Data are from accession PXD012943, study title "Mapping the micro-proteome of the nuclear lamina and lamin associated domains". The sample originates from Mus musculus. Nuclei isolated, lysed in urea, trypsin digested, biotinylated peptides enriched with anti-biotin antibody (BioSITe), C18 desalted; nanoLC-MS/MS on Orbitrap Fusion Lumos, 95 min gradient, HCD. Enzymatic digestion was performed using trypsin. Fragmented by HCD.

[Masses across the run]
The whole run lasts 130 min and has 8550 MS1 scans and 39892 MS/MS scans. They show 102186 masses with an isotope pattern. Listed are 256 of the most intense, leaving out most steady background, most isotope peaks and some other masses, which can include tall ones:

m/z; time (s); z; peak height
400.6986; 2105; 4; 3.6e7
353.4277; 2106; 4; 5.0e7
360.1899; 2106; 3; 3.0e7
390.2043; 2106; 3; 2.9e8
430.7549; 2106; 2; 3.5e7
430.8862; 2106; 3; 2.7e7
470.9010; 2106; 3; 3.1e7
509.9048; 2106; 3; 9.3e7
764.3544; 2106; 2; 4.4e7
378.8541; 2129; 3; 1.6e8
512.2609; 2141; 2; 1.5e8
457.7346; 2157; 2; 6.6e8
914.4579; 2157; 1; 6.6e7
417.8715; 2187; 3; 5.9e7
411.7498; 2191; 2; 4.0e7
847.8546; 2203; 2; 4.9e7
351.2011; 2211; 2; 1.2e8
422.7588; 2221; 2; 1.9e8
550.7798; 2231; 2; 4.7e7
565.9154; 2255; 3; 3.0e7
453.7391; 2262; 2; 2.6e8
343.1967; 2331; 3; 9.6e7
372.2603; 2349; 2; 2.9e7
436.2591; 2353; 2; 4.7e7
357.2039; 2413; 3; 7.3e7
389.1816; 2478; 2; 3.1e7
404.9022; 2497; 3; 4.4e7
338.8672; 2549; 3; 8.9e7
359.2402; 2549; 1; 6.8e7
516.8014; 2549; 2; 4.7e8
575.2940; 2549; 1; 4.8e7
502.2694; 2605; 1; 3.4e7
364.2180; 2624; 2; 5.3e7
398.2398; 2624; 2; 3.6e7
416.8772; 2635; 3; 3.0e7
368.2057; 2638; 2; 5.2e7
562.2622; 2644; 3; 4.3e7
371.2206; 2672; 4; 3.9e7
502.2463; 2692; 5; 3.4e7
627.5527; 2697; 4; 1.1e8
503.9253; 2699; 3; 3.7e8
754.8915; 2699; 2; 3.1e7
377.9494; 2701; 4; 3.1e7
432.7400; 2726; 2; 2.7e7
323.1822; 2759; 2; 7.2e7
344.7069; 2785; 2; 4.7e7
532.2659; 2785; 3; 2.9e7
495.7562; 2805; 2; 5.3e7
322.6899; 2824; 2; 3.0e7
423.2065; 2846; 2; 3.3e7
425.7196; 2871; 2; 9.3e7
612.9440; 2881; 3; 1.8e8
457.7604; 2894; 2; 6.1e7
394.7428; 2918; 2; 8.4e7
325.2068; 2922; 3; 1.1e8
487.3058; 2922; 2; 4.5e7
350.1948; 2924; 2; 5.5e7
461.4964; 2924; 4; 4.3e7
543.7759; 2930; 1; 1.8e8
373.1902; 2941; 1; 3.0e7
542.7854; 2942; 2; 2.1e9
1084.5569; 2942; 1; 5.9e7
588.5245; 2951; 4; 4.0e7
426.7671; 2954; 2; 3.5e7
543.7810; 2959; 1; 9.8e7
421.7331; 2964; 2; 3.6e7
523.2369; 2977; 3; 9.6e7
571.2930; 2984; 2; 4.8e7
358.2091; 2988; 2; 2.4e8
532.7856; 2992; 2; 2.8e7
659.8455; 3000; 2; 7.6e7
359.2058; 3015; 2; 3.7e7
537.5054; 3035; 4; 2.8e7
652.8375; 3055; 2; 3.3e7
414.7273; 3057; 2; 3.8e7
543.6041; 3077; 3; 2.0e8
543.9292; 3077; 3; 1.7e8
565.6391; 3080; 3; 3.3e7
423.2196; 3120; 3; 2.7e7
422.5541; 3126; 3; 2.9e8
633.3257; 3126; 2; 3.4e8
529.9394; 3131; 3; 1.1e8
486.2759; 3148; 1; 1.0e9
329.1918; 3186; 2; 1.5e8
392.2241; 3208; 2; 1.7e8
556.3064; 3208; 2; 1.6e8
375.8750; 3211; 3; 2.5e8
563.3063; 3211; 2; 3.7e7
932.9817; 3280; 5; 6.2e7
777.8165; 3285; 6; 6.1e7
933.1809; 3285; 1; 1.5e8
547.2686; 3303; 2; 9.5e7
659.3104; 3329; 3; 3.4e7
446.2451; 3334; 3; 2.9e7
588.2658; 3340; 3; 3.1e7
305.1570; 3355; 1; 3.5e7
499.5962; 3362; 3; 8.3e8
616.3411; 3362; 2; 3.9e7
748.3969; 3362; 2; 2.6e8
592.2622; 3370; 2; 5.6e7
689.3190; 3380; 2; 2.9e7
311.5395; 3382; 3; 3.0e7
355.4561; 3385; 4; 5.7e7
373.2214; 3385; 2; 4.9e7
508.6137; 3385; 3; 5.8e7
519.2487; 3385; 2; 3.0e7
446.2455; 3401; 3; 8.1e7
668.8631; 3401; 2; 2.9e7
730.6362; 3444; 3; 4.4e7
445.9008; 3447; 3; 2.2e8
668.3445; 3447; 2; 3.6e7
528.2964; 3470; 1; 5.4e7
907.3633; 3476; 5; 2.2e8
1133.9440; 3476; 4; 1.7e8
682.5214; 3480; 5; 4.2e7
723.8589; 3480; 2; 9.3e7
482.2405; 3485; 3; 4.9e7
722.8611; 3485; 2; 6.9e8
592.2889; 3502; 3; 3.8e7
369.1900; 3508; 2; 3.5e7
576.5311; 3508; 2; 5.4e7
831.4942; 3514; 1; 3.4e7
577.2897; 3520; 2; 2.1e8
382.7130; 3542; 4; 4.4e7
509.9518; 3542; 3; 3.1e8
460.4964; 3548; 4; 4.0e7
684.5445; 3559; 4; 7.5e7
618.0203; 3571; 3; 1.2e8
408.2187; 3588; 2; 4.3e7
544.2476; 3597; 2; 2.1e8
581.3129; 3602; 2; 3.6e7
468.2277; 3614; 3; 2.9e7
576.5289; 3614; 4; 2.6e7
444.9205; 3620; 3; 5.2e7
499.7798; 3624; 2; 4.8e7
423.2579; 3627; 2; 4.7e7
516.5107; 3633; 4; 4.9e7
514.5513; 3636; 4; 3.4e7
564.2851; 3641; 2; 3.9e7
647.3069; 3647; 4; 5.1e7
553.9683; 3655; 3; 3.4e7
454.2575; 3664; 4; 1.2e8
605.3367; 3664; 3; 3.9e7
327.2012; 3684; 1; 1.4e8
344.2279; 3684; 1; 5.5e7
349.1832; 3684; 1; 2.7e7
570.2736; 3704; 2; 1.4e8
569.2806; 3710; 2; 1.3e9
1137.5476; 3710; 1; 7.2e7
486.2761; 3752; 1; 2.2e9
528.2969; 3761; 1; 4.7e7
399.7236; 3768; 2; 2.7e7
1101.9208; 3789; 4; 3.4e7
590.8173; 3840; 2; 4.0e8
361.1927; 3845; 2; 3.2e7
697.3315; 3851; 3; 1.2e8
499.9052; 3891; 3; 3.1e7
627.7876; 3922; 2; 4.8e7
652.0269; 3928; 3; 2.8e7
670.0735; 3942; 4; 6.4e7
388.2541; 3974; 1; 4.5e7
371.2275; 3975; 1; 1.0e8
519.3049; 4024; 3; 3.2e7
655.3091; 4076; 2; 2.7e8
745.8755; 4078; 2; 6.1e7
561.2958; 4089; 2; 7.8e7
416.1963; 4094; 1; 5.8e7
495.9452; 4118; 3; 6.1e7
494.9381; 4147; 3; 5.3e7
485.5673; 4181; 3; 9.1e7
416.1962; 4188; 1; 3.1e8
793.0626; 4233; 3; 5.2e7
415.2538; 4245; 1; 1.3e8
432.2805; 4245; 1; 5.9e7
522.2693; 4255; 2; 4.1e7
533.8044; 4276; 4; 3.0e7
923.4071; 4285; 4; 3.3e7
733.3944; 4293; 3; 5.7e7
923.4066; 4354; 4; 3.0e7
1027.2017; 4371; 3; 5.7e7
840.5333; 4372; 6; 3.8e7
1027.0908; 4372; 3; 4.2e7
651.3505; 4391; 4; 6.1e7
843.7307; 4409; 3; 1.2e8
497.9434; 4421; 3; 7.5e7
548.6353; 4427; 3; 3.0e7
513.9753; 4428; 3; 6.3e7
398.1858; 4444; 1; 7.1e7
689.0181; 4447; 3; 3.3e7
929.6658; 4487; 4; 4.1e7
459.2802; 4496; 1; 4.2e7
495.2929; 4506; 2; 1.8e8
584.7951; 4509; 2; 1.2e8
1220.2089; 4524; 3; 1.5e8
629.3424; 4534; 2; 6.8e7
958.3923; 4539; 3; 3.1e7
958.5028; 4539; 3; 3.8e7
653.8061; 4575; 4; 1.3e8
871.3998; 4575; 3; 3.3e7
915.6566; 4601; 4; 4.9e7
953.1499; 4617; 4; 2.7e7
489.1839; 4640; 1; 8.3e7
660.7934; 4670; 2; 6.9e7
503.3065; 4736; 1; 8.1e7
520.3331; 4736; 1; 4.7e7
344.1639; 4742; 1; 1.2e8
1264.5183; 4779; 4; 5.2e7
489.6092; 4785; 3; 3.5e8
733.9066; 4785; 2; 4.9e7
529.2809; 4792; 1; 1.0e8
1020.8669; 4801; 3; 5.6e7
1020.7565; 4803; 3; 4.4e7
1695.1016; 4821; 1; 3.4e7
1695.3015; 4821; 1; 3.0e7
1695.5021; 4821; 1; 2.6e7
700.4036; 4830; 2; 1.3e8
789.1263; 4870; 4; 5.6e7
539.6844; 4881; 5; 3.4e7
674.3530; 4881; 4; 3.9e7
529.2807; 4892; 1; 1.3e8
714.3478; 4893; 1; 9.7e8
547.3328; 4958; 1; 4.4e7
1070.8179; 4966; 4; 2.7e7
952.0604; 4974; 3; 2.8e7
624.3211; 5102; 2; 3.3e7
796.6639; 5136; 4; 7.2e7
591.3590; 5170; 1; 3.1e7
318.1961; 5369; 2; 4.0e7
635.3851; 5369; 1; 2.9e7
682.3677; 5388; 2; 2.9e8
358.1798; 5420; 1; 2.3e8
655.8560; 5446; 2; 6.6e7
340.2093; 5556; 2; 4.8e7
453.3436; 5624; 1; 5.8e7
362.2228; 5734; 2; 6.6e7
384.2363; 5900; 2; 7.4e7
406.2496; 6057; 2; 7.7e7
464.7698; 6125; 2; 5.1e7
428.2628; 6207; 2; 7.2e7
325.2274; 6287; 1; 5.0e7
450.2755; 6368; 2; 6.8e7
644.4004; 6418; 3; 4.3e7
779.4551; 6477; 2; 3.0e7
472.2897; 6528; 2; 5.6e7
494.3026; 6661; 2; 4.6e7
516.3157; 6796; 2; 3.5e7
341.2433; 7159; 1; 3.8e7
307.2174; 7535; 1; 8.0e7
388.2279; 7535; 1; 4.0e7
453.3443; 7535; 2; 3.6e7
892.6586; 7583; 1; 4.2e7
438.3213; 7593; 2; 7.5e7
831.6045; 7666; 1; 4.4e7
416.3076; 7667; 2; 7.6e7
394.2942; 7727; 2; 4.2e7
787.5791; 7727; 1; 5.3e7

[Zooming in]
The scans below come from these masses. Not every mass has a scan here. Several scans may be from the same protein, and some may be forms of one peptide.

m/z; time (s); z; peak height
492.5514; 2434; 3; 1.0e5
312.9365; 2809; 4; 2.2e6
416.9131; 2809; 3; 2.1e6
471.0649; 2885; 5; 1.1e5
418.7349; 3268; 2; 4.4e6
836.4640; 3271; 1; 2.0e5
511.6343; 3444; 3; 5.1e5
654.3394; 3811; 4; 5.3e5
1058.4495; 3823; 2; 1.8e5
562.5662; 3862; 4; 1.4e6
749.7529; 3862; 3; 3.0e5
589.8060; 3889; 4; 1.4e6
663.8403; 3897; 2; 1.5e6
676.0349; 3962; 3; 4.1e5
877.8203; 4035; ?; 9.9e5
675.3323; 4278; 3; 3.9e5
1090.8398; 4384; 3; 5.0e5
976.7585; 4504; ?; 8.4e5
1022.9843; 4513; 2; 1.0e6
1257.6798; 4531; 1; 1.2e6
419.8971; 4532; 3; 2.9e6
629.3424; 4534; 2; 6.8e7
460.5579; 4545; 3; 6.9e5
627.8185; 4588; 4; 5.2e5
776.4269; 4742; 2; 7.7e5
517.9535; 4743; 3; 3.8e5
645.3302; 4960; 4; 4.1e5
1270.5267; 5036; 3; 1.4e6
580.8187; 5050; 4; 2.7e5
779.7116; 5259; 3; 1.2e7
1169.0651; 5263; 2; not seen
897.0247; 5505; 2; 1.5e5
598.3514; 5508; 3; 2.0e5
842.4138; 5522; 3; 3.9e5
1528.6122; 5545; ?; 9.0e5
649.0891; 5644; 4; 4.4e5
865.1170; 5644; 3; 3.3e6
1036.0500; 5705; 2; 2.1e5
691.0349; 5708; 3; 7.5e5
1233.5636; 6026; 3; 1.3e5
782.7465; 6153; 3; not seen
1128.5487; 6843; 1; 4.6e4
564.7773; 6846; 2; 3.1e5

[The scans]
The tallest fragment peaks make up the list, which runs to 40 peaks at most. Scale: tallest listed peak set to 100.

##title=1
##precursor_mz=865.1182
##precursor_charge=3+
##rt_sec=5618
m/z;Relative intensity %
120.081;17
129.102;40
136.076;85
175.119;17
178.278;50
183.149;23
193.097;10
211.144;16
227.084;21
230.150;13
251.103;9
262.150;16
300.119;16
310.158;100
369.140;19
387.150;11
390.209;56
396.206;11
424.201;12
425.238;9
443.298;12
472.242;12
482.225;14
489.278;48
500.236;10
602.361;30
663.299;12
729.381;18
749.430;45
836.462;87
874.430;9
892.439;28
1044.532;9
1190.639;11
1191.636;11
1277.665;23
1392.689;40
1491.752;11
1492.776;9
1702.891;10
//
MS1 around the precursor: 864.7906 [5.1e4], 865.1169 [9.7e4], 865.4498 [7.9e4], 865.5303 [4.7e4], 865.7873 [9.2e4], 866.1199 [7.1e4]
Peak identities:
120.081  immonium F
136.076  immonium Y
175.119  y1
183.149  PL-CO internal
211.144  PL internal
230.150  b2
262.150  y2
300.119  PDS internal
387.150  PDSS internal
390.209  y3
425.238  PLVD internal
489.278  y4
500.236  PDSSI internal
602.361  y5
663.299  PDSSIY internal
729.381  b7
749.430  y6
836.462  y7
874.430  b8-H2O
892.439  b8
1190.639  y8
1191.636  y8 M+1
1277.665  y9
1392.689  y10
1491.752  y11
Ranked matches: {"TKPDSSIYPLVDSK[+226.0776]SFLVQSR": 0.90}

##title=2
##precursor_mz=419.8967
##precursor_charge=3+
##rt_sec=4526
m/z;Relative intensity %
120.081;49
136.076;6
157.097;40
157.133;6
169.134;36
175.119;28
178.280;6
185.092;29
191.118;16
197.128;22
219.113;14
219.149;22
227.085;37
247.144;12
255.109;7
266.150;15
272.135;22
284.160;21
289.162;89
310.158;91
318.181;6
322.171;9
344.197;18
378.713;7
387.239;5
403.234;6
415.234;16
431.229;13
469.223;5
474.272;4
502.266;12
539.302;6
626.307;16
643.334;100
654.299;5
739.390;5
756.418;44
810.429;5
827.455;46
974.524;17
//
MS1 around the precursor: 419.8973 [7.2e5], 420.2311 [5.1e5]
Peak identities:
120.081  immonium F
157.097  a2
169.134  PV-CO internal
175.119  y1
185.092  b2
191.118  FA-CO internal
197.128  PV internal
219.113  FA internal
219.149  VF-CO internal
247.144  VF internal
266.150  b3-H2O
272.135  y2-NH3
284.160  b3
289.162  y2
318.181  VFA internal
322.171  y3^2
344.197  PVF internal
378.713  y4^2
403.234  a4
415.234  PVFA internal
431.229  b4
469.223  K[+226.0776]N internal
474.272  a5
502.266  b5
539.302  ALK[+226.0776] internal
626.307  y3-NH3
643.334  y3
739.390  y4-NH3
756.418  y4
810.429  y5-NH3
827.455  y5
974.524  y6
Ranked matches: {"SPVFALK[+226.0776]NR": 0.90}

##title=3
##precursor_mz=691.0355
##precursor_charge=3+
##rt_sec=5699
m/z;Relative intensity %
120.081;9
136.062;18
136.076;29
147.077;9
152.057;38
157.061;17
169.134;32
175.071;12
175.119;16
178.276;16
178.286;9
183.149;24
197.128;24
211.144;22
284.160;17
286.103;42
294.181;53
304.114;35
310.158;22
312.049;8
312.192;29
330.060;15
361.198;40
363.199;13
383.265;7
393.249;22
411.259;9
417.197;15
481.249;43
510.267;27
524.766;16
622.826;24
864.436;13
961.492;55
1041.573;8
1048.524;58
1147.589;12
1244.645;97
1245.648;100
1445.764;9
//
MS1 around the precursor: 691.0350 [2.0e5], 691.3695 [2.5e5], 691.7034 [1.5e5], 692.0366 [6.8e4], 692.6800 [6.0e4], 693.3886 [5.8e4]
Peak identities:
120.081  immonium F
147.077  a2
157.061  b2-H2O
169.134  VP-CO internal
175.071  b2
175.119  y1
183.149  LP-CO internal
197.128  VP internal
211.144  LP internal
284.160  PVS internal
286.103  b3-H2O
294.181  PLT-H2O internal
304.114  b3
312.192  PLT internal
363.199  y3
411.259  PLTV internal
417.197  b4
481.249  y6^2
510.267  y4
524.766  y7^2
622.826  y9^2
864.436  y5
961.492  y6
1048.524  y7
1147.589  y8
1244.645  y9
1245.648  y9 M+1
Ranked matches: {"SSELPLTVPVSPK[+226.0776]FSTR": 0.90}

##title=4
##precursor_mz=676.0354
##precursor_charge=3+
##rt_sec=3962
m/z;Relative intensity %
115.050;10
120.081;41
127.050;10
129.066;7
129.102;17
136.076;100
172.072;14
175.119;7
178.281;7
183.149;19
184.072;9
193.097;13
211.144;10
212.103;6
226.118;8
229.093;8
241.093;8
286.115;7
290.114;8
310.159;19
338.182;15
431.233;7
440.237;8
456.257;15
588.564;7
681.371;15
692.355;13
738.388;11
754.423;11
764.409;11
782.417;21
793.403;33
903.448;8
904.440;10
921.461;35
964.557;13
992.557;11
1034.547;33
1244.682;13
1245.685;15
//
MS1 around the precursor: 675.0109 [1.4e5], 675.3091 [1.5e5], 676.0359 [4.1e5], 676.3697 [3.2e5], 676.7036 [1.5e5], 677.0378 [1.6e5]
Peak identities:
136.076  immonium Y
175.119  y1
183.149  PI-CO internal
211.144  PI internal
226.118  PQ internal
338.182  y2
431.233  b8-H2O^2
440.237  b8^2
456.257  b4
681.371  b6
692.355  y3
754.423  a7
764.409  b7-H2O
782.417  b7
793.403  y4
903.448  y5-H2O
904.440  y5-NH3
921.461  y5
964.557  a9
992.557  b9
1034.547  y6
1244.682  y8
1245.685  y8 M+1
Ranked matches: {"IARDPQTPILQTK[+226.0776]YR": 0.90}

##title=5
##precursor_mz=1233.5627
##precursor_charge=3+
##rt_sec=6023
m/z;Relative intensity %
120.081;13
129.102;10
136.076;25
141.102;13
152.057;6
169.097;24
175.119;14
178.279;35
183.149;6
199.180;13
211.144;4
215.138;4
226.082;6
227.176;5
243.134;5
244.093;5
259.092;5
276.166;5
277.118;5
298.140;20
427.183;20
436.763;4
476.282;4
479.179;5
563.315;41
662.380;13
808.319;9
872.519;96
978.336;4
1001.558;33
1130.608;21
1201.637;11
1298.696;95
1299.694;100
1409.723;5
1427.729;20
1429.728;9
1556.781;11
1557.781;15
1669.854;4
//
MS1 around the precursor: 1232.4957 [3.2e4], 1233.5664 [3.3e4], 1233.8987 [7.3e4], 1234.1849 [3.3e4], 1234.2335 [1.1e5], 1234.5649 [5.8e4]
Peak identities:
120.081  immonium F
136.076  immonium Y
141.102  PA-CO internal
169.097  PA internal
175.119  y1
183.149  PL-CO internal
199.180  a2
211.144  PL internal
215.138  IT internal
226.082  NE-H2O internal
227.176  b2
243.134  EL internal
244.093  NE internal
259.092  EE internal
276.166  y2
277.118  FE internal
298.140  EPA internal
427.183  EEPA internal
436.763  y8^2
476.282  y4
479.179  SDFE internal
563.315  y5
662.380  y6
872.519  y8
1001.558  y9
1130.608  y10
1201.637  y11
1298.696  y12
1299.694  y12 M+1
1409.723  y13-H2O
1427.729  y13
1556.781  y14
1557.781  y14 M+1
1669.854  y15
Ranked matches: {"LISDFEDTDGEGGAYTDNELEEPAEEPLVSSITR": 0.90}

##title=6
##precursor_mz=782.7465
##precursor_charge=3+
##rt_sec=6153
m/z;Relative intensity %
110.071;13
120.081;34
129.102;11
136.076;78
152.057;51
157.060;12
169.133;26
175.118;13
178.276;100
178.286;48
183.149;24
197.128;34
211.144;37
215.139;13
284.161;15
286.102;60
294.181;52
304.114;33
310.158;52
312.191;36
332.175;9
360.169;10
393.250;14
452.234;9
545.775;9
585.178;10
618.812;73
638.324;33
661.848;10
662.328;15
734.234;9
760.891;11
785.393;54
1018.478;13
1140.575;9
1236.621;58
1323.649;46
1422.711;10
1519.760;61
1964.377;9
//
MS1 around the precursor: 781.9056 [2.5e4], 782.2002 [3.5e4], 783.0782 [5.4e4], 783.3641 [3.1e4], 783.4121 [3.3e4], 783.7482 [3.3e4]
Peak identities:
120.081  immonium F
157.060  b2-H2O
169.133  VP-CO internal
183.149  LP-CO internal
197.128  VP internal
211.144  LP internal
215.139  LT internal
284.161  PVS internal
286.102  b3-H2O
294.181  PLT-H2O internal
304.114  b3
312.191  PLT internal
452.234  PK[+226.0776] internal
618.812  y8^2
638.324  y5
662.328  y9^2
785.393  y6
1236.621  y8
1323.649  y9
1422.711  y10
1519.760  y11
Ranked matches: {"SSELPLTVPVSPK[+226.0776]FSTRFQ": 0.40}

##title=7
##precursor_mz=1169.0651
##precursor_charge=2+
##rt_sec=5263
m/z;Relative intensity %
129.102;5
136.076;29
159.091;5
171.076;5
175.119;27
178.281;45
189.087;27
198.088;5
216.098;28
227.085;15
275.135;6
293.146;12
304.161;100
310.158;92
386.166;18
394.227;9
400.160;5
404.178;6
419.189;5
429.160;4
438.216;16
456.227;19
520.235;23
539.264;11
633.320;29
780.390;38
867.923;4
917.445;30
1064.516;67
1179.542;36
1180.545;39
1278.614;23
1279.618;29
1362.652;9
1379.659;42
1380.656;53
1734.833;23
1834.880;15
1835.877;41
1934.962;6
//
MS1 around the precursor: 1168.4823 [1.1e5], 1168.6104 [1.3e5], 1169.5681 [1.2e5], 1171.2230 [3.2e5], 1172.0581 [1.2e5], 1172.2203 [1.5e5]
Peak identities:
171.076  b2-H2O
175.119  y1
189.087  b2
198.088  SQ-H2O internal
216.098  SQ internal
304.161  y2
386.166  b4-H2O
400.160  DFH internal
404.178  b4
419.189  y3
438.216  TK[+226.0776]-H2O internal
456.227  TK[+226.0776] internal
520.235  y4
633.320  y5
780.390  y6
917.445  y7
1064.516  y8
1179.542  y9
1180.545  y9 M+1
1278.614  y10
1279.618  y10 M+1
1379.659  y11
1380.656  y11 M+1
1834.880  y13
Ranked matches: {"STSQVTK[+226.0776]TVDFHFLTDER": 0.90}

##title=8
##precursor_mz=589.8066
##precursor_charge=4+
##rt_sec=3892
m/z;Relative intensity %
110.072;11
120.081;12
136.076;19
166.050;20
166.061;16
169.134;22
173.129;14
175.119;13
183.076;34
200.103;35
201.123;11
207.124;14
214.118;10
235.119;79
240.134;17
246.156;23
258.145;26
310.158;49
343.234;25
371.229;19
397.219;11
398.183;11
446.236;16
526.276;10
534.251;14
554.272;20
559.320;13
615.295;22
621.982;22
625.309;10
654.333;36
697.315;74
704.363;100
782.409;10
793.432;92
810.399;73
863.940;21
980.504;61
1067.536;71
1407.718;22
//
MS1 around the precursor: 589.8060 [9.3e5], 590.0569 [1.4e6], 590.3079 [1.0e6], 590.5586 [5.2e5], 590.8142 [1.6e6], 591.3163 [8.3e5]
Peak identities:
110.072  immonium H
136.076  immonium Y
175.119  y1
183.076  b2-NH3
200.103  b2
207.124  PH-CO internal
235.119  PH internal
246.156  y2
397.219  y7^2
398.183  PHY internal
446.236  y4
554.272  PHYGV internal
559.320  y5
615.295  PYK[+226.0776] internal
621.982  y14^3
654.333  y15^3
704.363  y10^2
782.409  y12^2
793.432  y7
863.940  y13^2
1407.718  y10
Ranked matches: {"AQPVPHYGVPYK[+226.0776]PHIAEAR": 0.75}

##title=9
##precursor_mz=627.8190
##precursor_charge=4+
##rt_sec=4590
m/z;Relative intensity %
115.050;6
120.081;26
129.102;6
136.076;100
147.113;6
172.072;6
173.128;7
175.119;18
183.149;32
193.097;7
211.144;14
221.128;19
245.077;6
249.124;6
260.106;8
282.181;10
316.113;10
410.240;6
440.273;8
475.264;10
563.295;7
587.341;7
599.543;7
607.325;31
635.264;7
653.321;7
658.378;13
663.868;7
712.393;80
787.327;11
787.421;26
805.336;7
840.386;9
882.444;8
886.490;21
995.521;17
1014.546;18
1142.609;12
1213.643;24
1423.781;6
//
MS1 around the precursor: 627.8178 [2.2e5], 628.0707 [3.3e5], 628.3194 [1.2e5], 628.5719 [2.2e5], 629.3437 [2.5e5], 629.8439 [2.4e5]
Peak identities:
120.081  immonium F
136.076  immonium Y
175.119  y1
183.149  PI-CO internal
211.144  PI internal
221.128  a2
245.077  DE internal
249.124  b2
282.181  PIA internal
316.113  DEA internal
410.240  PIAQ internal
440.273  y3
475.264  y12^3
563.295  y9-NH3^2
587.341  y4
607.325  y10^2
635.264  b6
658.378  y5
663.868  y11^2
712.393  y12^2
787.421  y6
805.336  b8-H2O
886.490  y7
1014.546  y8
1142.609  y9
1213.643  y10
1423.781  y12
Ranked matches: {"TFDEAASTYVPIAQQVEAFHKR": 0.99}

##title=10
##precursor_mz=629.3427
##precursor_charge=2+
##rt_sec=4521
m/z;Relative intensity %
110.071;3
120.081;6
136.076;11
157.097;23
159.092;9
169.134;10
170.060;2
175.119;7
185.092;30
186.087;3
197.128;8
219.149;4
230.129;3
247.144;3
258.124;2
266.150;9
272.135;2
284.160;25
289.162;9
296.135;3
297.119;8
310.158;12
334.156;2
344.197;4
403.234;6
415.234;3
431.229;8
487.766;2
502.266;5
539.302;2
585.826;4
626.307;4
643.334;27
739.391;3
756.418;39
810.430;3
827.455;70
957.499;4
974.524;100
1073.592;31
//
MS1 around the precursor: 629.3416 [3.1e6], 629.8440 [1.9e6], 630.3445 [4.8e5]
Same neutral mass as scan 2, in a different charge state and at about the same time. Shared peaks include that scan's b4, b5, y1, y2, y3, y4, y5 and y6.
Peak identities:
120.081  immonium F
157.097  a2
169.134  PV-CO internal
175.119  y1
185.092  b2
197.128  PV internal
219.149  VF-CO internal
247.144  VF internal
266.150  b3-H2O
272.135  y2-NH3
284.160  b3
289.162  y2
344.197  PVF internal
403.234  a4
415.234  PVFA internal
431.229  b4
487.766  y6^2
502.266  b5
539.302  ALK[+226.0776] internal
585.826  y8^2
626.307  y3-NH3
643.334  y3
739.391  y4-NH3
756.418  y4
810.430  y5-NH3
827.455  y5
957.499  y6-NH3
974.524  y6
1073.592  y7
Ranked matches: {"SPVFALK[+226.0776]NR": 0.90}

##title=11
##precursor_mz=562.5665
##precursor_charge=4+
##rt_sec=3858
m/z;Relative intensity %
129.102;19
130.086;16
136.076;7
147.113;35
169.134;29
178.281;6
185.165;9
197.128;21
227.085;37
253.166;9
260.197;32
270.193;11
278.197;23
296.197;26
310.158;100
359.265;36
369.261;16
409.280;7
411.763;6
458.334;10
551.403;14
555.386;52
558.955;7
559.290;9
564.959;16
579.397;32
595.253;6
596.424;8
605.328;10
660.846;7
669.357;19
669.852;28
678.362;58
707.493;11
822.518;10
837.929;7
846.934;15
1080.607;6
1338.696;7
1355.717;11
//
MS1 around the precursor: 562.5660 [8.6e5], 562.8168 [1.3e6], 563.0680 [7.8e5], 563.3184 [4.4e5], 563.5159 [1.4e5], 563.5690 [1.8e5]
Peak identities:
129.102  y1-H2O
130.086  y1-NH3
147.113  y1
169.134  VP-CO internal
197.128  VP internal
253.166  b2-NH3
260.197  y2
270.193  b2
278.197  y5^2
296.197  PVV internal
359.265  y3
369.261  b3
409.280  PVVI internal
411.763  b7^2
458.334  y4
551.403  a5
555.386  y5
564.959  b12^3
579.397  b5
605.328  b10^2
660.846  b11-H2O^2
669.852  b11^2
707.493  b6
822.518  b7
837.929  b12-H2O^2
846.934  b12^2
1080.607  b9
1338.696  b11
Ranked matches: {"IRVPIKDEEEEK[+226.0776]PVVIK": 0.90}

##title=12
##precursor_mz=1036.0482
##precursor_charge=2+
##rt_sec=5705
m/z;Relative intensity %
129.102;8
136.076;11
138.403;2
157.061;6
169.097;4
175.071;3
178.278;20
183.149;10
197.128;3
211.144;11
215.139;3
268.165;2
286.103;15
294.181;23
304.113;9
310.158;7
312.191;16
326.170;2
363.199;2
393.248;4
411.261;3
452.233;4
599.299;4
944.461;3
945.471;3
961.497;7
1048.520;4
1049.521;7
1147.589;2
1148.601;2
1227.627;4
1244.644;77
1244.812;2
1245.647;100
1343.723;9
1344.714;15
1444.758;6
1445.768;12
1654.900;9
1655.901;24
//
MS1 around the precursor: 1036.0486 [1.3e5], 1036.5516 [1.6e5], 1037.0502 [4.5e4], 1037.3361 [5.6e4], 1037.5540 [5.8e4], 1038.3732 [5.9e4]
Same neutral mass as scan 3, at another charge and at about the same time. Shared peaks include that scan's b2, b3, y3, y6, y7, y8 and y9.
Peak identities:
157.061  b2-H2O
175.071  b2
286.103  b3-H2O
294.181  PLT-H2O internal
304.113  b3
312.191  PLT internal
363.199  y3
411.261  PLTV internal
599.299  PK[+226.0776]F internal
944.461  y6-NH3
961.497  y6
1048.520  y7
1147.589  y8
1148.601  y8 M+1
1227.627  y9-NH3
1244.644  y9
1245.647  y9 M+1
1343.723  y10
1444.758  y11
1654.900  y13
Ranked matches: {"SSELPLTVPVSPK[+226.0776]FSTR": 0.85}

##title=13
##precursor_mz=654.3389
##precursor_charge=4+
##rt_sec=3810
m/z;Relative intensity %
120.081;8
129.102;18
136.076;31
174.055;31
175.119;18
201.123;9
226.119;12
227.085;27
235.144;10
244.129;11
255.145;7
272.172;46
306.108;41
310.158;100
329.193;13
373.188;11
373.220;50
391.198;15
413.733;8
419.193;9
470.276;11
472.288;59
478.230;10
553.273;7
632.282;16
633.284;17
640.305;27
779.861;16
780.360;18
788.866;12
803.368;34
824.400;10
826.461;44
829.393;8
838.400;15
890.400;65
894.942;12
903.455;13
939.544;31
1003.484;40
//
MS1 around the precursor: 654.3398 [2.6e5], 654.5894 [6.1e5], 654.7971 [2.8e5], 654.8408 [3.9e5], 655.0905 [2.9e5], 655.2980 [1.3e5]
Peak identities:
120.081  immonium F
175.119  y1
201.123  TV internal
226.119  b2-H2O
244.129  b2
255.145  y2-NH3
272.172  y2
373.188  b3-H2O
373.220  y3
391.198  b3
413.733  y5^2
470.276  y6^2
472.288  y4
478.230  b4
779.861  b14-H2O^2
780.360  b14-H2O^2 M+1
788.866  b14^2
826.461  y5
829.393  b15-H2O^2
838.400  b15^2
894.942  b16^2
939.544  y6
Ranked matches: {"DKFSPTQDRPESSTVLK[+226.0776]VTPR": 0.90}

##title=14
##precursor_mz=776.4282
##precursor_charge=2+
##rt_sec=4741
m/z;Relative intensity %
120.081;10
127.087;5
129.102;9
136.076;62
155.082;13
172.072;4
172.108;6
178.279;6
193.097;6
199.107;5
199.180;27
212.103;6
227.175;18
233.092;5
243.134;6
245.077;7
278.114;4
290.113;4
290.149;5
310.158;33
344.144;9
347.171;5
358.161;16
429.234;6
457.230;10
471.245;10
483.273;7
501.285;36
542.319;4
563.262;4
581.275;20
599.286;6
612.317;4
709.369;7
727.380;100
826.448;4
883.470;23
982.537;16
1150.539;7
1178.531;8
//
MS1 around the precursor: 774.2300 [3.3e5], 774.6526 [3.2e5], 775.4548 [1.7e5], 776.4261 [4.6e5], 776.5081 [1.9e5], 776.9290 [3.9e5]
Peak identities:
129.102  y1-H2O
199.180  a2
227.175  b2
243.134  LE internal
245.077  ED internal
344.144  EDV internal
358.161  LED internal
457.230  LEDV internal
471.245  b4
483.273  y2-H2O
501.285  y2
563.262  PEK[+226.0776]-H2O internal
581.275  PEK[+226.0776] internal
612.317  y3-H2O
709.369  y4-H2O
727.380  y4
826.448  y5
883.470  y6
982.537  y7
Ranked matches: {"ILEDVVGVPEK[+226.0776]K": 0.85}

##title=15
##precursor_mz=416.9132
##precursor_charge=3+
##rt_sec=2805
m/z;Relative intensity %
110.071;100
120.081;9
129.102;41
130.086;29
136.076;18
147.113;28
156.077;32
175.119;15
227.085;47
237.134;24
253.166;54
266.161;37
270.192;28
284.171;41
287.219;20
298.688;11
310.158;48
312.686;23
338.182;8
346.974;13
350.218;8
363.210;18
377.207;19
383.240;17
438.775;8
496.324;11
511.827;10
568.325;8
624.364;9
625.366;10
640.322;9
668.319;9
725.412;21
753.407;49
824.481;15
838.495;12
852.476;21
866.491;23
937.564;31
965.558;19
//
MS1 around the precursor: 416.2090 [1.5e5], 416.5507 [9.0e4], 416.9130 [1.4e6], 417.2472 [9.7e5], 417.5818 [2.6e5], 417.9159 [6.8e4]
Peak identities:
110.071  immonium H
129.102  y1-H2O
130.086  y1-NH3
147.113  y1
237.134  VH internal
253.166  b2-NH3
266.161  y2-H2O
270.192  b2
284.171  y2
312.686  b3^2
350.218  LVH internal
377.207  b4^2
383.240  y3
496.324  y4
568.325  y7^2
624.364  b3
625.366  y5
640.322  RK[+226.0776]E internal
725.412  a4
753.407  b4
838.495  a5
866.491  b5
937.564  a6
965.558  b6
Ranked matches: {"LRK[+226.0776]ELVHK": 0.90}

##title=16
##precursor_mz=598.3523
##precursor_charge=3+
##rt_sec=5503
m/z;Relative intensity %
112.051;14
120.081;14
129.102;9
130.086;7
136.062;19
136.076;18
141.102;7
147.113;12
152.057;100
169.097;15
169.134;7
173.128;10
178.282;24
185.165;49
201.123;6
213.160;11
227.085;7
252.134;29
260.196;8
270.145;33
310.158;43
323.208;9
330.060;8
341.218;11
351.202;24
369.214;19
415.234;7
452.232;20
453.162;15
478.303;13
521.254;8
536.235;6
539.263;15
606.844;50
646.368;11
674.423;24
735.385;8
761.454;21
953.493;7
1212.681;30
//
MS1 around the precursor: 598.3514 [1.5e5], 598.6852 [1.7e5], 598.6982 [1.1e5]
Peak identities:
120.081  immonium F
129.102  y1-H2O
130.086  y1-NH3
147.113  y1
185.165  a2
213.160  b2
252.134  PAT-H2O internal
260.196  y2
270.145  PAT internal
369.214  PATV internal
415.234  PVFA internal
478.303  y4
521.254  PK[+226.0776]S-H2O internal
539.263  PK[+226.0776]S internal
606.844  y9^2
674.423  y6
735.385  PK[+226.0776]SPV internal
761.454  y7
1212.681  y9
Ranked matches: {"VIPATVPK[+226.0776]SPVFALK": 0.90}

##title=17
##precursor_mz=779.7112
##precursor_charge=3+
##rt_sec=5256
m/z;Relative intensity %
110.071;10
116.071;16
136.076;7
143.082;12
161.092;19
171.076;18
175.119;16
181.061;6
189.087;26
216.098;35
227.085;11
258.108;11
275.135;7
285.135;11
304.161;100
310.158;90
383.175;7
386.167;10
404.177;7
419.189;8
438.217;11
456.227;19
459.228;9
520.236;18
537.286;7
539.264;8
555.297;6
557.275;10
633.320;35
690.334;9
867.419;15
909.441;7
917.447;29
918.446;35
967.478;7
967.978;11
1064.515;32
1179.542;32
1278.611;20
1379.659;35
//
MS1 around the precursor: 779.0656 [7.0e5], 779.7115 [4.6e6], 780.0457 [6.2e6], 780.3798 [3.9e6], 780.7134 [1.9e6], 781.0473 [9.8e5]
Same neutral mass as scan 7, in a different charge state and at about the same time. Shared peaks include that scan's y3, y4, y5, y7, y8, y9, y10 and y11.
Peak identities:
110.071  immonium H
161.092  a2
171.076  b2-H2O
175.119  y1
189.087  b2
216.098  SQ internal
258.108  b3-H2O
285.135  FH internal
304.161  y2
386.167  b4-H2O
404.177  b4
419.189  y3
438.217  TK[+226.0776]-H2O internal
456.227  TK[+226.0776] internal
459.228  y7^2
520.236  y4
537.286  VTK[+226.0776]-H2O internal
539.264  TK[+226.0776]T-H2O internal
555.297  VTK[+226.0776] internal
557.275  TK[+226.0776]T internal
633.320  y5
690.334  y11^2
867.419  y12^2
909.441  b14^2
917.447  y7
967.478  y14^2
967.978  y14^2 M+1
1064.515  y8
1179.542  y9
1278.611  y10
1379.659  y11
Ranked matches: {"STSQVTK[+226.0776]TVDFHFLTDER": 0.90}

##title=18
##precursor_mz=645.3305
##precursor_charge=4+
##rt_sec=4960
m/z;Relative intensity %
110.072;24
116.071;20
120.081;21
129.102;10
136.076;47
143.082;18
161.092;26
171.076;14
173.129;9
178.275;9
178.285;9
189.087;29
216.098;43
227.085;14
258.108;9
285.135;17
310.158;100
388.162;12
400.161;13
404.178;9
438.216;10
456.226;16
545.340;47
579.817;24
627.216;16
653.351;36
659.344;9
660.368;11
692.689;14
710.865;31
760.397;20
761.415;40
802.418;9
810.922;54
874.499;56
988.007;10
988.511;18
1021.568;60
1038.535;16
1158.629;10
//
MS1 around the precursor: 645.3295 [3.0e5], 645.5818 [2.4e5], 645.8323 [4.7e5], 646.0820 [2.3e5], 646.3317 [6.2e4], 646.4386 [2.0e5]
Relative to scan 7, the neutral mass is about 241.18 Da heavier. Recurring here: scan 7's b2 and b4. Shifted by that mass: that scan's y2 to 545.340 (y4 here), y3 to 660.368 (y5 here), y4 to 761.415 (y6 here), y5 to 874.499 (y7 here), y6 to 1021.568 (y8 here).
Peak identities:
110.072  immonium H
120.081  immonium F
129.102  y1-H2O
161.092  a2
171.076  b2-H2O
189.087  b2
216.098  SQ internal
258.108  b3-H2O
285.135  FH internal
400.161  DFH internal
404.178  b4
438.216  TK[+226.0776]-H2O internal
456.226  TK[+226.0776] internal
545.340  y4
579.817  y9^2
653.351  y10^2
660.368  y5
692.689  y15^3
710.865  y11^2
760.397  y12^2
761.415  y6
810.922  y13^2
874.499  y7
988.007  y14^2
988.511  y14^2 M+1
1021.568  y8
1038.535  y15^2
1158.629  y9
Ranked matches: {"STSQVTK[+226.0776]TVDFHFLTDERIK": 0.90}

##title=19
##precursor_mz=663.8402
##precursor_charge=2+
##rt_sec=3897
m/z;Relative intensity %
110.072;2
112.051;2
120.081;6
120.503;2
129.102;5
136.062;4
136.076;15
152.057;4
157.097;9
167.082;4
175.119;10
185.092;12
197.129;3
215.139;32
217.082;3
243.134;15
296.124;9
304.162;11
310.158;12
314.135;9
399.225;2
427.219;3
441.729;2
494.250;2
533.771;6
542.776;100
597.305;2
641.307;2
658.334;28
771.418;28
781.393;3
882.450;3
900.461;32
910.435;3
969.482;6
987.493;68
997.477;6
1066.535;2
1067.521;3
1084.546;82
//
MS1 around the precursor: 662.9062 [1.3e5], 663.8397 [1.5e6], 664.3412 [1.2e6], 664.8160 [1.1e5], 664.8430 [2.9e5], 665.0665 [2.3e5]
Peak identities:
157.097  PS-CO internal
167.082  PS-H2O internal
175.119  y1
185.092  PS internal
215.139  a2
217.082  SE internal
243.134  b2
296.124  EPS-H2O internal
304.162  y2
314.135  EPS internal
399.225  a4
427.219  b4
441.729  y5-H2O^2
494.250  y6^2
533.771  y7-H2O^2
542.776  y7^2
597.305  ELK[+226.0776] internal
641.307  y3-NH3
658.334  y3
771.418  y4
781.393  PSELK[+226.0776] internal
882.450  y5-H2O
900.461  y5
910.435  PSELK[+226.0776]E internal
969.482  y6-H2O
987.493  y6
1066.535  y7-H2O
1067.521  y7-NH3
1084.546  y7
Ranked matches: {"LEPSELK[+226.0776]ER": 0.90}

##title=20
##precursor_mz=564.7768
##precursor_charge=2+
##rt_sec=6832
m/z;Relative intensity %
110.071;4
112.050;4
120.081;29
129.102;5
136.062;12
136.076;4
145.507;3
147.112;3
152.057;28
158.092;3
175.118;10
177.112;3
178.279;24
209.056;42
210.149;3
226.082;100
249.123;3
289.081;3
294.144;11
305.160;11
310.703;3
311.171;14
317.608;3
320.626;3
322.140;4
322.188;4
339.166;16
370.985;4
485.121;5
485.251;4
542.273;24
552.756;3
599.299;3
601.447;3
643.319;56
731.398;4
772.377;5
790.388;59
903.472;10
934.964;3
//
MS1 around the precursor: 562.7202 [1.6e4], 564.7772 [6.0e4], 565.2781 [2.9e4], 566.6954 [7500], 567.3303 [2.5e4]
Peak identities:
120.081  immonium F
136.076  immonium Y
158.092  y1-NH3
175.118  y1
209.056  b2-NH3
226.082  b2
249.123  FT internal
305.160  y2-NH3
311.171  a3
322.140  b3-NH3
322.188  y2
339.166  b3
485.251  y3
542.273  y4
643.319  y5
772.377  y6-H2O
790.388  y6
903.472  y7
Ranked matches: {"[-17.0265]-QNLFTGYFR": 0.99}

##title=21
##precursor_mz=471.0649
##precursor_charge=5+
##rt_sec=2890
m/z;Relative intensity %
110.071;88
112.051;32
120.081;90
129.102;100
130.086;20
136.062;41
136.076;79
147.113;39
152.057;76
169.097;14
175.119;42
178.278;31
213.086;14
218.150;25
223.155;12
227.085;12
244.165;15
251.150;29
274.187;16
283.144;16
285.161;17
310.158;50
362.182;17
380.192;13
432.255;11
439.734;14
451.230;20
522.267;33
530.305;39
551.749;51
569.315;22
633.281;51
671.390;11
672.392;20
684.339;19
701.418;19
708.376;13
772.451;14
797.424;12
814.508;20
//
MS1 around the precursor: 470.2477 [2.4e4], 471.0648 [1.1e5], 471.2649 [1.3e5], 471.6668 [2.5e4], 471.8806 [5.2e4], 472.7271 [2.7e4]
Peak identities:
110.071  immonium H
129.102  y1-H2O
130.086  y1-NH3
147.113  y1
223.155  a2
251.150  b2
285.161  y4^2
362.182  b3-H2O
380.192  b3
432.255  y3
451.230  b4
522.267  b5
569.315  y4
684.339  y5
797.424  y6
Ranked matches: {"HLEAALVKRPNPDILDHERK": 0.90}

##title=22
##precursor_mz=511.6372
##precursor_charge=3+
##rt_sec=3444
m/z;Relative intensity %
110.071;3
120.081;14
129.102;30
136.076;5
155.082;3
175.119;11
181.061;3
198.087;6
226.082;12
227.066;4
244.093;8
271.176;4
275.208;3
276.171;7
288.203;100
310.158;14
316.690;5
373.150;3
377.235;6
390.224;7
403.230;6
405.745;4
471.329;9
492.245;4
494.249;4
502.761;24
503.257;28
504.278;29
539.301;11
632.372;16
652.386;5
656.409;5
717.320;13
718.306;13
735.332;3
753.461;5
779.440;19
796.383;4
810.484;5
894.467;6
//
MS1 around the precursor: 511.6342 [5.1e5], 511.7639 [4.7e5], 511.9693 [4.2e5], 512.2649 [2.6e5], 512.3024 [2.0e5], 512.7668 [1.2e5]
Peak identities:
129.102  y1-H2O
275.208  y2
377.235  y7^2
405.745  y8^2
471.329  y4
539.301  b3
652.386  b4
656.409  y6
753.461  y7
810.484  y8
Ranked matches: {"K[+226.0776]LALAGPGQPVKK": 0.40}

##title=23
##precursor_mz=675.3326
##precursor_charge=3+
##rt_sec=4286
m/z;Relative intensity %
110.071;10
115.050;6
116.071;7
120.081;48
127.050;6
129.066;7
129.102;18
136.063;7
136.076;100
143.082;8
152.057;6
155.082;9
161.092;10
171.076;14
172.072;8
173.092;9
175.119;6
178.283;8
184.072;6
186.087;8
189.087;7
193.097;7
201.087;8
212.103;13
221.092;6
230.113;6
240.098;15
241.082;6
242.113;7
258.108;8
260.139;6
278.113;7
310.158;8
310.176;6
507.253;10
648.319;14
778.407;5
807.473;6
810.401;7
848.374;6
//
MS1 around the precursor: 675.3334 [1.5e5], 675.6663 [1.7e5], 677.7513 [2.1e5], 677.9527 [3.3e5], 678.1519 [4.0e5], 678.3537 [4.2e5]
Peak identities:
129.102  y1-H2O
136.076  immonium Y
161.092  a2
171.076  b2-H2O
189.087  b2
242.113  b3-H2O
310.176  y2
807.473  y6
Ranked matches: {"STAEQEAEELEKLQQYK": 0.60}

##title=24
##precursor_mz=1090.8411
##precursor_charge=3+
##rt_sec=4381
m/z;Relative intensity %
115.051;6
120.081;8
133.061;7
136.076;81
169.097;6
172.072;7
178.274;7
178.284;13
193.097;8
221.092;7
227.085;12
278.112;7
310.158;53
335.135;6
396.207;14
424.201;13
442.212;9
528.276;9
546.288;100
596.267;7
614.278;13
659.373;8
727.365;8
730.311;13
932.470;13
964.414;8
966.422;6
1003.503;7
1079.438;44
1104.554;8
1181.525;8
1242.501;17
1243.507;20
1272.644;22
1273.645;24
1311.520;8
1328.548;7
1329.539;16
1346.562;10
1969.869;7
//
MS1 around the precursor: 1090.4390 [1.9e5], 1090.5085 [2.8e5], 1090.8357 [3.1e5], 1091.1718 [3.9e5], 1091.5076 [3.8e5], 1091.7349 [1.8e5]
Peak identities:
115.051  GG internal
120.081  immonium F
136.076  immonium Y
169.097  PA internal
424.201  SK[+226.0776]-H2O internal
442.212  SK[+226.0776] internal
528.276  y6-H2O
546.288  y6
659.373  y7
730.311  b6
932.470  y10
964.414  b8
1003.503  y11
1079.438  b9
1104.554  y12
1242.501  b10
1243.507  b10 M+1
1272.644  y14
1273.645  y14 M+1
1311.520  b11-H2O
1329.539  b11
Ranked matches: {"SQNREDSFDYSK[+226.0776]SNLPATAGSEIPGGSTK at M+1": 0.40}

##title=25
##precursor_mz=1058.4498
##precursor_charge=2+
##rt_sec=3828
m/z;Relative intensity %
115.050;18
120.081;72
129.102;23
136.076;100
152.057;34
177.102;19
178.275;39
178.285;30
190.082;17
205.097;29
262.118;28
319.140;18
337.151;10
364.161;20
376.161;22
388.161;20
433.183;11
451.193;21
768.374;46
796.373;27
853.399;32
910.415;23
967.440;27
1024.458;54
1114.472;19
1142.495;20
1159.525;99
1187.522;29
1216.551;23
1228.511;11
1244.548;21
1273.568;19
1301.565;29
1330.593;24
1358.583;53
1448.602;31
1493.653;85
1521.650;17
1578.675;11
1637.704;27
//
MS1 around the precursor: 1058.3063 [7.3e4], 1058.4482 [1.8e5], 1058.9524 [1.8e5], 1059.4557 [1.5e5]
Peak identities: none made
Ranked matches: none found

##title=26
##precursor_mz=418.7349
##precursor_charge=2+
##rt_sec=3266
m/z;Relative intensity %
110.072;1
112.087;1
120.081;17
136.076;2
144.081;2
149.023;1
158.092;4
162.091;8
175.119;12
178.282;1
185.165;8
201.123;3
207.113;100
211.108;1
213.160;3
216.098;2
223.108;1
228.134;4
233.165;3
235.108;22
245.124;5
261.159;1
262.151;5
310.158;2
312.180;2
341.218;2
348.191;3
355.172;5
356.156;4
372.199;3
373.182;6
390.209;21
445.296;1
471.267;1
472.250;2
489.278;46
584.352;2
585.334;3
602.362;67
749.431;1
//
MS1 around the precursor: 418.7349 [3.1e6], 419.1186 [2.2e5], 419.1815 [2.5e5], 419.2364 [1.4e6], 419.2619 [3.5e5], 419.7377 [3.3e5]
Relative to scan 1, this peptide measures about 1756.88 Da lighter. Shared peaks include that scan's y1, y2, y3, y4, y5 and y6.
Peak identities:
112.087  immonium R-NH3
120.081  immonium F
158.092  y1-NH3
175.119  y1
185.165  LV-CO internal
207.113  a2
213.160  LV internal
216.098  QS internal
228.134  VQ internal
233.165  FL-CO internal
235.108  b2
245.124  y2-NH3
261.159  FL internal
262.151  y2
341.218  LVQ internal
348.191  b3
372.199  y3-H2O
373.182  y3-NH3
390.209  y3
471.267  y4-H2O
472.250  y4-NH3
489.278  y4
584.352  y5-H2O
585.334  y5-NH3
602.362  y5
749.431  y6
Ranked matches: {"SFLVQSR": 0.99}

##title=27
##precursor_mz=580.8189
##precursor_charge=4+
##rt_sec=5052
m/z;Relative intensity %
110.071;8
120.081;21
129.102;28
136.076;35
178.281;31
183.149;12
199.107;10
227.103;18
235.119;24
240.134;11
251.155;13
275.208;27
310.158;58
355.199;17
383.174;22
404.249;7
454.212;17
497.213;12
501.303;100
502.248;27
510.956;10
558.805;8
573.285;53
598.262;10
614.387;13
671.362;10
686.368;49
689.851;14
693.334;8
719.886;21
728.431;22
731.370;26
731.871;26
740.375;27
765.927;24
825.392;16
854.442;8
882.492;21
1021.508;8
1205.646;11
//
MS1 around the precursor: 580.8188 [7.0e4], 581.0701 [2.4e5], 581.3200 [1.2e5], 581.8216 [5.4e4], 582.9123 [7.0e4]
Peak identities:
110.071  immonium H
120.081  immonium F
129.102  y1-H2O
199.107  PE-CO internal
227.103  PE internal
235.119  PH internal
251.155  y4^2
275.208  y2
355.199  PEK internal
404.249  y3
497.213  PHFD internal
501.303  y4
502.248  b2
558.805  b8^2
573.285  b3
598.262  PHFDT internal
614.387  y5
671.362  y11^2
686.368  b4
689.851  b10^2
693.334  PVPHFD internal
719.886  y12^2
728.431  y6
731.370  b11-H2O^2
731.871  b11-H2O^2 M+1
740.375  b11^2
882.492  b6
Ranked matches: {"FK[+226.0776]ALPVPHFDTINLPEKK": 0.60}

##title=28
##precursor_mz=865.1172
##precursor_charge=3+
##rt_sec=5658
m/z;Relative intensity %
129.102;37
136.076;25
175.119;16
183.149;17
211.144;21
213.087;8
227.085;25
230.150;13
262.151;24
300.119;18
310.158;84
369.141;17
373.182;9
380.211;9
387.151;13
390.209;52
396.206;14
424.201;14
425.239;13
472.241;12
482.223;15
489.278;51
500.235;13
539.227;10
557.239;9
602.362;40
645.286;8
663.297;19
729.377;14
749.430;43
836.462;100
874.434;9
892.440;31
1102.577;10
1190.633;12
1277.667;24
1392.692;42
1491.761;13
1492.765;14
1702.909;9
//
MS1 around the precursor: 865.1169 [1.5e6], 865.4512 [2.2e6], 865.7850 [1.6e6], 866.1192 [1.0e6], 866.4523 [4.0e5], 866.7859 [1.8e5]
Same precursor as scan 1. Recurring here: scan 1's y4, y5, y6, y7, y8, y9, y10 and y11.
Peak identities:
136.076  immonium Y
175.119  y1
183.149  PL-CO internal
211.144  PL internal
213.087  PD internal
230.150  b2
262.151  y2
300.119  PDS internal
373.182  y3-NH3
387.151  PDSS internal
390.209  y3
425.239  PLVD internal
489.278  y4
500.235  PDSSI internal
539.227  DSK[+226.0776]-H2O internal
557.239  DSK[+226.0776] internal
602.362  y5
663.297  PDSSIY internal
729.377  b7
749.430  y6
836.462  y7
874.434  b8-H2O
892.440  b8
1102.577  b10
1190.633  y8
1277.667  y9
1392.692  y10
1491.761  y11
1492.765  y11 M+1
Ranked matches: {"TKPDSSIYPLVDSK[+226.0776]SFLVQSR": 0.90}

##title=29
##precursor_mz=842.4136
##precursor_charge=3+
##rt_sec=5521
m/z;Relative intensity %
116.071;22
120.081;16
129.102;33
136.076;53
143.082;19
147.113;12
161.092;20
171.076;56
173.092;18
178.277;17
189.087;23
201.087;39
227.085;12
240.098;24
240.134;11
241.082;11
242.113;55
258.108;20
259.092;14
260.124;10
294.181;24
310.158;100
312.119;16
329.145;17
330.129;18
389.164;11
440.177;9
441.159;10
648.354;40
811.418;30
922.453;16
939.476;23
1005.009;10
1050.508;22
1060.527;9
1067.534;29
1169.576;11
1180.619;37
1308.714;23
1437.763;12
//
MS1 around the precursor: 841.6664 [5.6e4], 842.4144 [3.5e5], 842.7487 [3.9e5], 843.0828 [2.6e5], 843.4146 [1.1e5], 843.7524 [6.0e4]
Peak identities:
120.081  immonium F
129.102  y1-H2O
136.076  immonium Y
147.113  y1
161.092  a2
171.076  b2-H2O
173.092  TA internal
189.087  b2
201.087  AE internal
240.098  EQ-H2O internal
241.082  EE-H2O internal
242.113  b3-H2O
258.108  EQ internal
259.092  EE internal
260.124  b3
294.181  y2
312.119  EAE-H2O internal
329.145  AEQ internal
330.129  EAE internal
389.164  b4
648.354  y3
811.418  y4
922.453  y5-NH3
939.476  y5
1005.009  y14^2
1050.508  y6-NH3
1060.527  y15-NH3^2
1067.534  y6
1180.619  y7
1308.714  y8
1437.763  y9
Ranked matches: {"STAEQEAEELEKLQQYK[+226.0776]FK": 0.90}

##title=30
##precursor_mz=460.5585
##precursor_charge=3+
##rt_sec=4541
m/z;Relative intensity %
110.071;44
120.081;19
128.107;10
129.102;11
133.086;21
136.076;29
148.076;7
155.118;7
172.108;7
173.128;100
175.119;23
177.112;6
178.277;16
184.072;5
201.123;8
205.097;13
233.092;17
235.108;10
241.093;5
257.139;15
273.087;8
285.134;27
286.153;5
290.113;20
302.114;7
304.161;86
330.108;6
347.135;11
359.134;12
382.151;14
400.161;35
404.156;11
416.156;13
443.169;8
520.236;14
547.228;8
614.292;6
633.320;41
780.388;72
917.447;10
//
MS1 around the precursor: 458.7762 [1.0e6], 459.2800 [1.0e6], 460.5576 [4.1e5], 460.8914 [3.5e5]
Relative to scan 17, the neutral mass is about 957.46 Da lighter. Recurring here: scan 17's y1, y2, y4, y5 and y7.
Peak identities:
110.071  immonium H
120.081  immonium F
173.128  a2
175.119  y1
201.123  b2
257.139  FH-CO internal
285.134  FH internal
286.153  y2-H2O
304.161  y2
400.161  DFH internal
520.236  y4
547.228  DFHF internal
633.320  y5
780.388  y6
917.447  y7
Ranked matches: {"TVDFHFLTDER": 0.99}

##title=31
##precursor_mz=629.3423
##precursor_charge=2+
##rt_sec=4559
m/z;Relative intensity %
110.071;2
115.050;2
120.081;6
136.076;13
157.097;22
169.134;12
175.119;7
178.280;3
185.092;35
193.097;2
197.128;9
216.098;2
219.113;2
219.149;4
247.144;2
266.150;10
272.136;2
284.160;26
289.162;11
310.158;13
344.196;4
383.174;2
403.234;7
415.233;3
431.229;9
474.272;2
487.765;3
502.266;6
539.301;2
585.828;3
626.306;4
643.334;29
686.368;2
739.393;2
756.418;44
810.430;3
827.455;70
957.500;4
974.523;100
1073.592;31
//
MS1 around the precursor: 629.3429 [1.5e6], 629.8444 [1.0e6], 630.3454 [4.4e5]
The same precursor as scan 10. The peaks in common include that scan's y2, y3, y4, y5, y6, y6^2, y7 and y8^2.
Peak identities:
120.081  immonium F
157.097  a2
169.134  PV-CO internal
175.119  y1
185.092  b2
197.128  PV internal
219.113  FA internal
219.149  VF-CO internal
247.144  VF internal
266.150  b3-H2O
272.136  y2-NH3
284.160  b3
289.162  y2
344.196  PVF internal
403.234  a4
415.233  PVFA internal
431.229  b4
474.272  a5
487.765  y6^2
502.266  b5
539.301  ALK[+226.0776] internal
585.828  y8^2
626.306  y3-NH3
643.334  y3
686.368  FALK[+226.0776] internal
739.393  y4-NH3
756.418  y4
810.430  y5-NH3
827.455  y5
957.500  y6-NH3
974.523  y6
1073.592  y7
Ranked matches: {"SPVFALK[+226.0776]NR": 0.90}

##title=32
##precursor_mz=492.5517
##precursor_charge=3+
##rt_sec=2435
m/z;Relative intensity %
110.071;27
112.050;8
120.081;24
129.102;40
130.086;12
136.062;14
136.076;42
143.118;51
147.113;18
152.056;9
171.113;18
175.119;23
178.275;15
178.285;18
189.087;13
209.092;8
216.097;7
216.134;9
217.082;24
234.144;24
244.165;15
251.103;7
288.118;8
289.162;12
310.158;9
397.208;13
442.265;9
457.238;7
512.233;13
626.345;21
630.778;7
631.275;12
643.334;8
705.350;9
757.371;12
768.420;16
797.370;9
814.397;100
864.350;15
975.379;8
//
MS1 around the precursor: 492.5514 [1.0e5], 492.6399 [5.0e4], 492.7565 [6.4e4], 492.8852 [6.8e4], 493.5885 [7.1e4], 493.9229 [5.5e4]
Peak identities:
120.081  immonium F
129.102  y1-H2O
130.086  y1-NH3
136.076  immonium Y
147.113  y1
216.097  b2
216.134  y2-H2O
234.144  y2
397.208  y3
512.233  y4
630.778  y10^2
Ranked matches: {"SQNREDSFDYSK": 0.90}

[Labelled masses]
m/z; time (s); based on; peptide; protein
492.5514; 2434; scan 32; SQNREDSFDYSK; Tjp2
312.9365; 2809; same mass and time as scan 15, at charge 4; LRK[+226.0776]ELVHK; Tpx2
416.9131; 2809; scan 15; LRK[+226.0776]ELVHK; Tpx2
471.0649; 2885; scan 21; HLEAALVKRPNPDILDHERK; Srrm2
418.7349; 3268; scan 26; SFLVQSR; Srrm2
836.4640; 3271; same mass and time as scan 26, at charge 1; SFLVQSR; Srrm2
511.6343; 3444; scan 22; K[+226.0776]LALAGPGQPVKK (only a guess); Tpx2, if the peptide is right
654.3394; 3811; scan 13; DKFSPTQDRPESSTVLK[+226.0776]VTPR; Srrm2
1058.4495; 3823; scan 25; unlabelled; -
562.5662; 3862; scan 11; IRVPIKDEEEEK[+226.0776]PVVIK; Tpx2
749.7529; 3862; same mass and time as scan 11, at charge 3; IRVPIKDEEEEK[+226.0776]PVVIK; Tpx2
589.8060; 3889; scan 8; AQPVPHYGVPYK[+226.0776]PHIAEAR (uncertain); Tpx2, if the peptide is right
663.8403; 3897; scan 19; LEPSELK[+226.0776]ER; Srrm2
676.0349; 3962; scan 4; IARDPQTPILQTK[+226.0776]YR; Tpx2
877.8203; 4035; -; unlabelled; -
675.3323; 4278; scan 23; STAEQEAEELEKLQQYK (uncertain); Tpx2, if the peptide is right
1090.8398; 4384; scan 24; SQNREDSFDYSK[+226.0776]SNLPATAGSEIPGGSTK at M+1 (only a guess); Tjp2, if the peptide is right
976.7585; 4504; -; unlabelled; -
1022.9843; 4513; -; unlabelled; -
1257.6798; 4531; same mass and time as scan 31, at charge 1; SPVFALK[+226.0776]NR; Tpx2
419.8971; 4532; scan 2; SPVFALK[+226.0776]NR; Tpx2
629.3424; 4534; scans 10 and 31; SPVFALK[+226.0776]NR; Tpx2
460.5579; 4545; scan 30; TVDFHFLTDER; Tpx2
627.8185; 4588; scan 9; TFDEAASTYVPIAQQVEAFHKR; Tpx2
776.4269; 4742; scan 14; ILEDVVGVPEK[+226.0776]K; Tpx2
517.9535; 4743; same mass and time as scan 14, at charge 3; ILEDVVGVPEK[+226.0776]K; Tpx2
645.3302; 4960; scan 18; STSQVTK[+226.0776]TVDFHFLTDERIK; Tpx2
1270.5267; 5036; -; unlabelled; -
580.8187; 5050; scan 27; FK[+226.0776]ALPVPHFDTINLPEKK (uncertain); Tpx2, if the peptide is right
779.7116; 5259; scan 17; STSQVTK[+226.0776]TVDFHFLTDER; Tpx2
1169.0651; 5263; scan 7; STSQVTK[+226.0776]TVDFHFLTDER; Tpx2
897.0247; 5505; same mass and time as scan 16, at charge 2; VIPATVPK[+226.0776]SPVFALK; Tpx2
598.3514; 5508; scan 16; VIPATVPK[+226.0776]SPVFALK; Tpx2
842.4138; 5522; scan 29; STAEQEAEELEKLQQYK[+226.0776]FK; Tpx2
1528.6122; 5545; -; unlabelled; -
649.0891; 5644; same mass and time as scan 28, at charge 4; TKPDSSIYPLVDSK[+226.0776]SFLVQSR; Srrm2
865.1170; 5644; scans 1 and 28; TKPDSSIYPLVDSK[+226.0776]SFLVQSR; Srrm2
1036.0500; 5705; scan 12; SSELPLTVPVSPK[+226.0776]FSTR; Tpx2
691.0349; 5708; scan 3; SSELPLTVPVSPK[+226.0776]FSTR; Tpx2
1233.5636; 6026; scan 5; LISDFEDTDGEGGAYTDNELEEPAEEPLVSSITR; Tjp2
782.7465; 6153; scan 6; SSELPLTVPVSPK[+226.0776]FSTRFQ (only a guess); Tpx2, if the peptide is right
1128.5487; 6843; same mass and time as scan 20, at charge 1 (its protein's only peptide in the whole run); [-17.0265]-QNLFTGYFR; Ahdc1 (rests on one peptide)
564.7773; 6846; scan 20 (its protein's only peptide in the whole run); [-17.0265]-QNLFTGYFR; Ahdc1 (rests on one peptide)

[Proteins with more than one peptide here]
- Scans 1, 13, 19, 21, 26 and 28: 5 peptides of Serine/arginine repetitive matrix protein 2 (Srrm2, Q8BTI8). These scans cover residues 44-63, 1103-1132 and 1148-1168 of its 2703 residues.
- Scans 2, 3, 4, 7, 9, 10, 11, 12, 14, 15, 16, 17, 18, 29, 30 and 31: 12 peptides of Targeting protein for Xklp2 (Tpx2, A2APB8). These scans cover residues 252-271, 318-339, 363-377, 385-403, 466-511, 706-713 and 727-743 of its 745 residues. Scans 6, 8, 22, 23 and 27 may belong here too.
- Scans 5 and 32: 2 peptides of Tight junction protein 2 (Tjp2, Q9Z0U1). These scans cover residues 900-933 and 982-993 of its 1167 residues. Scan 24 may belong here too.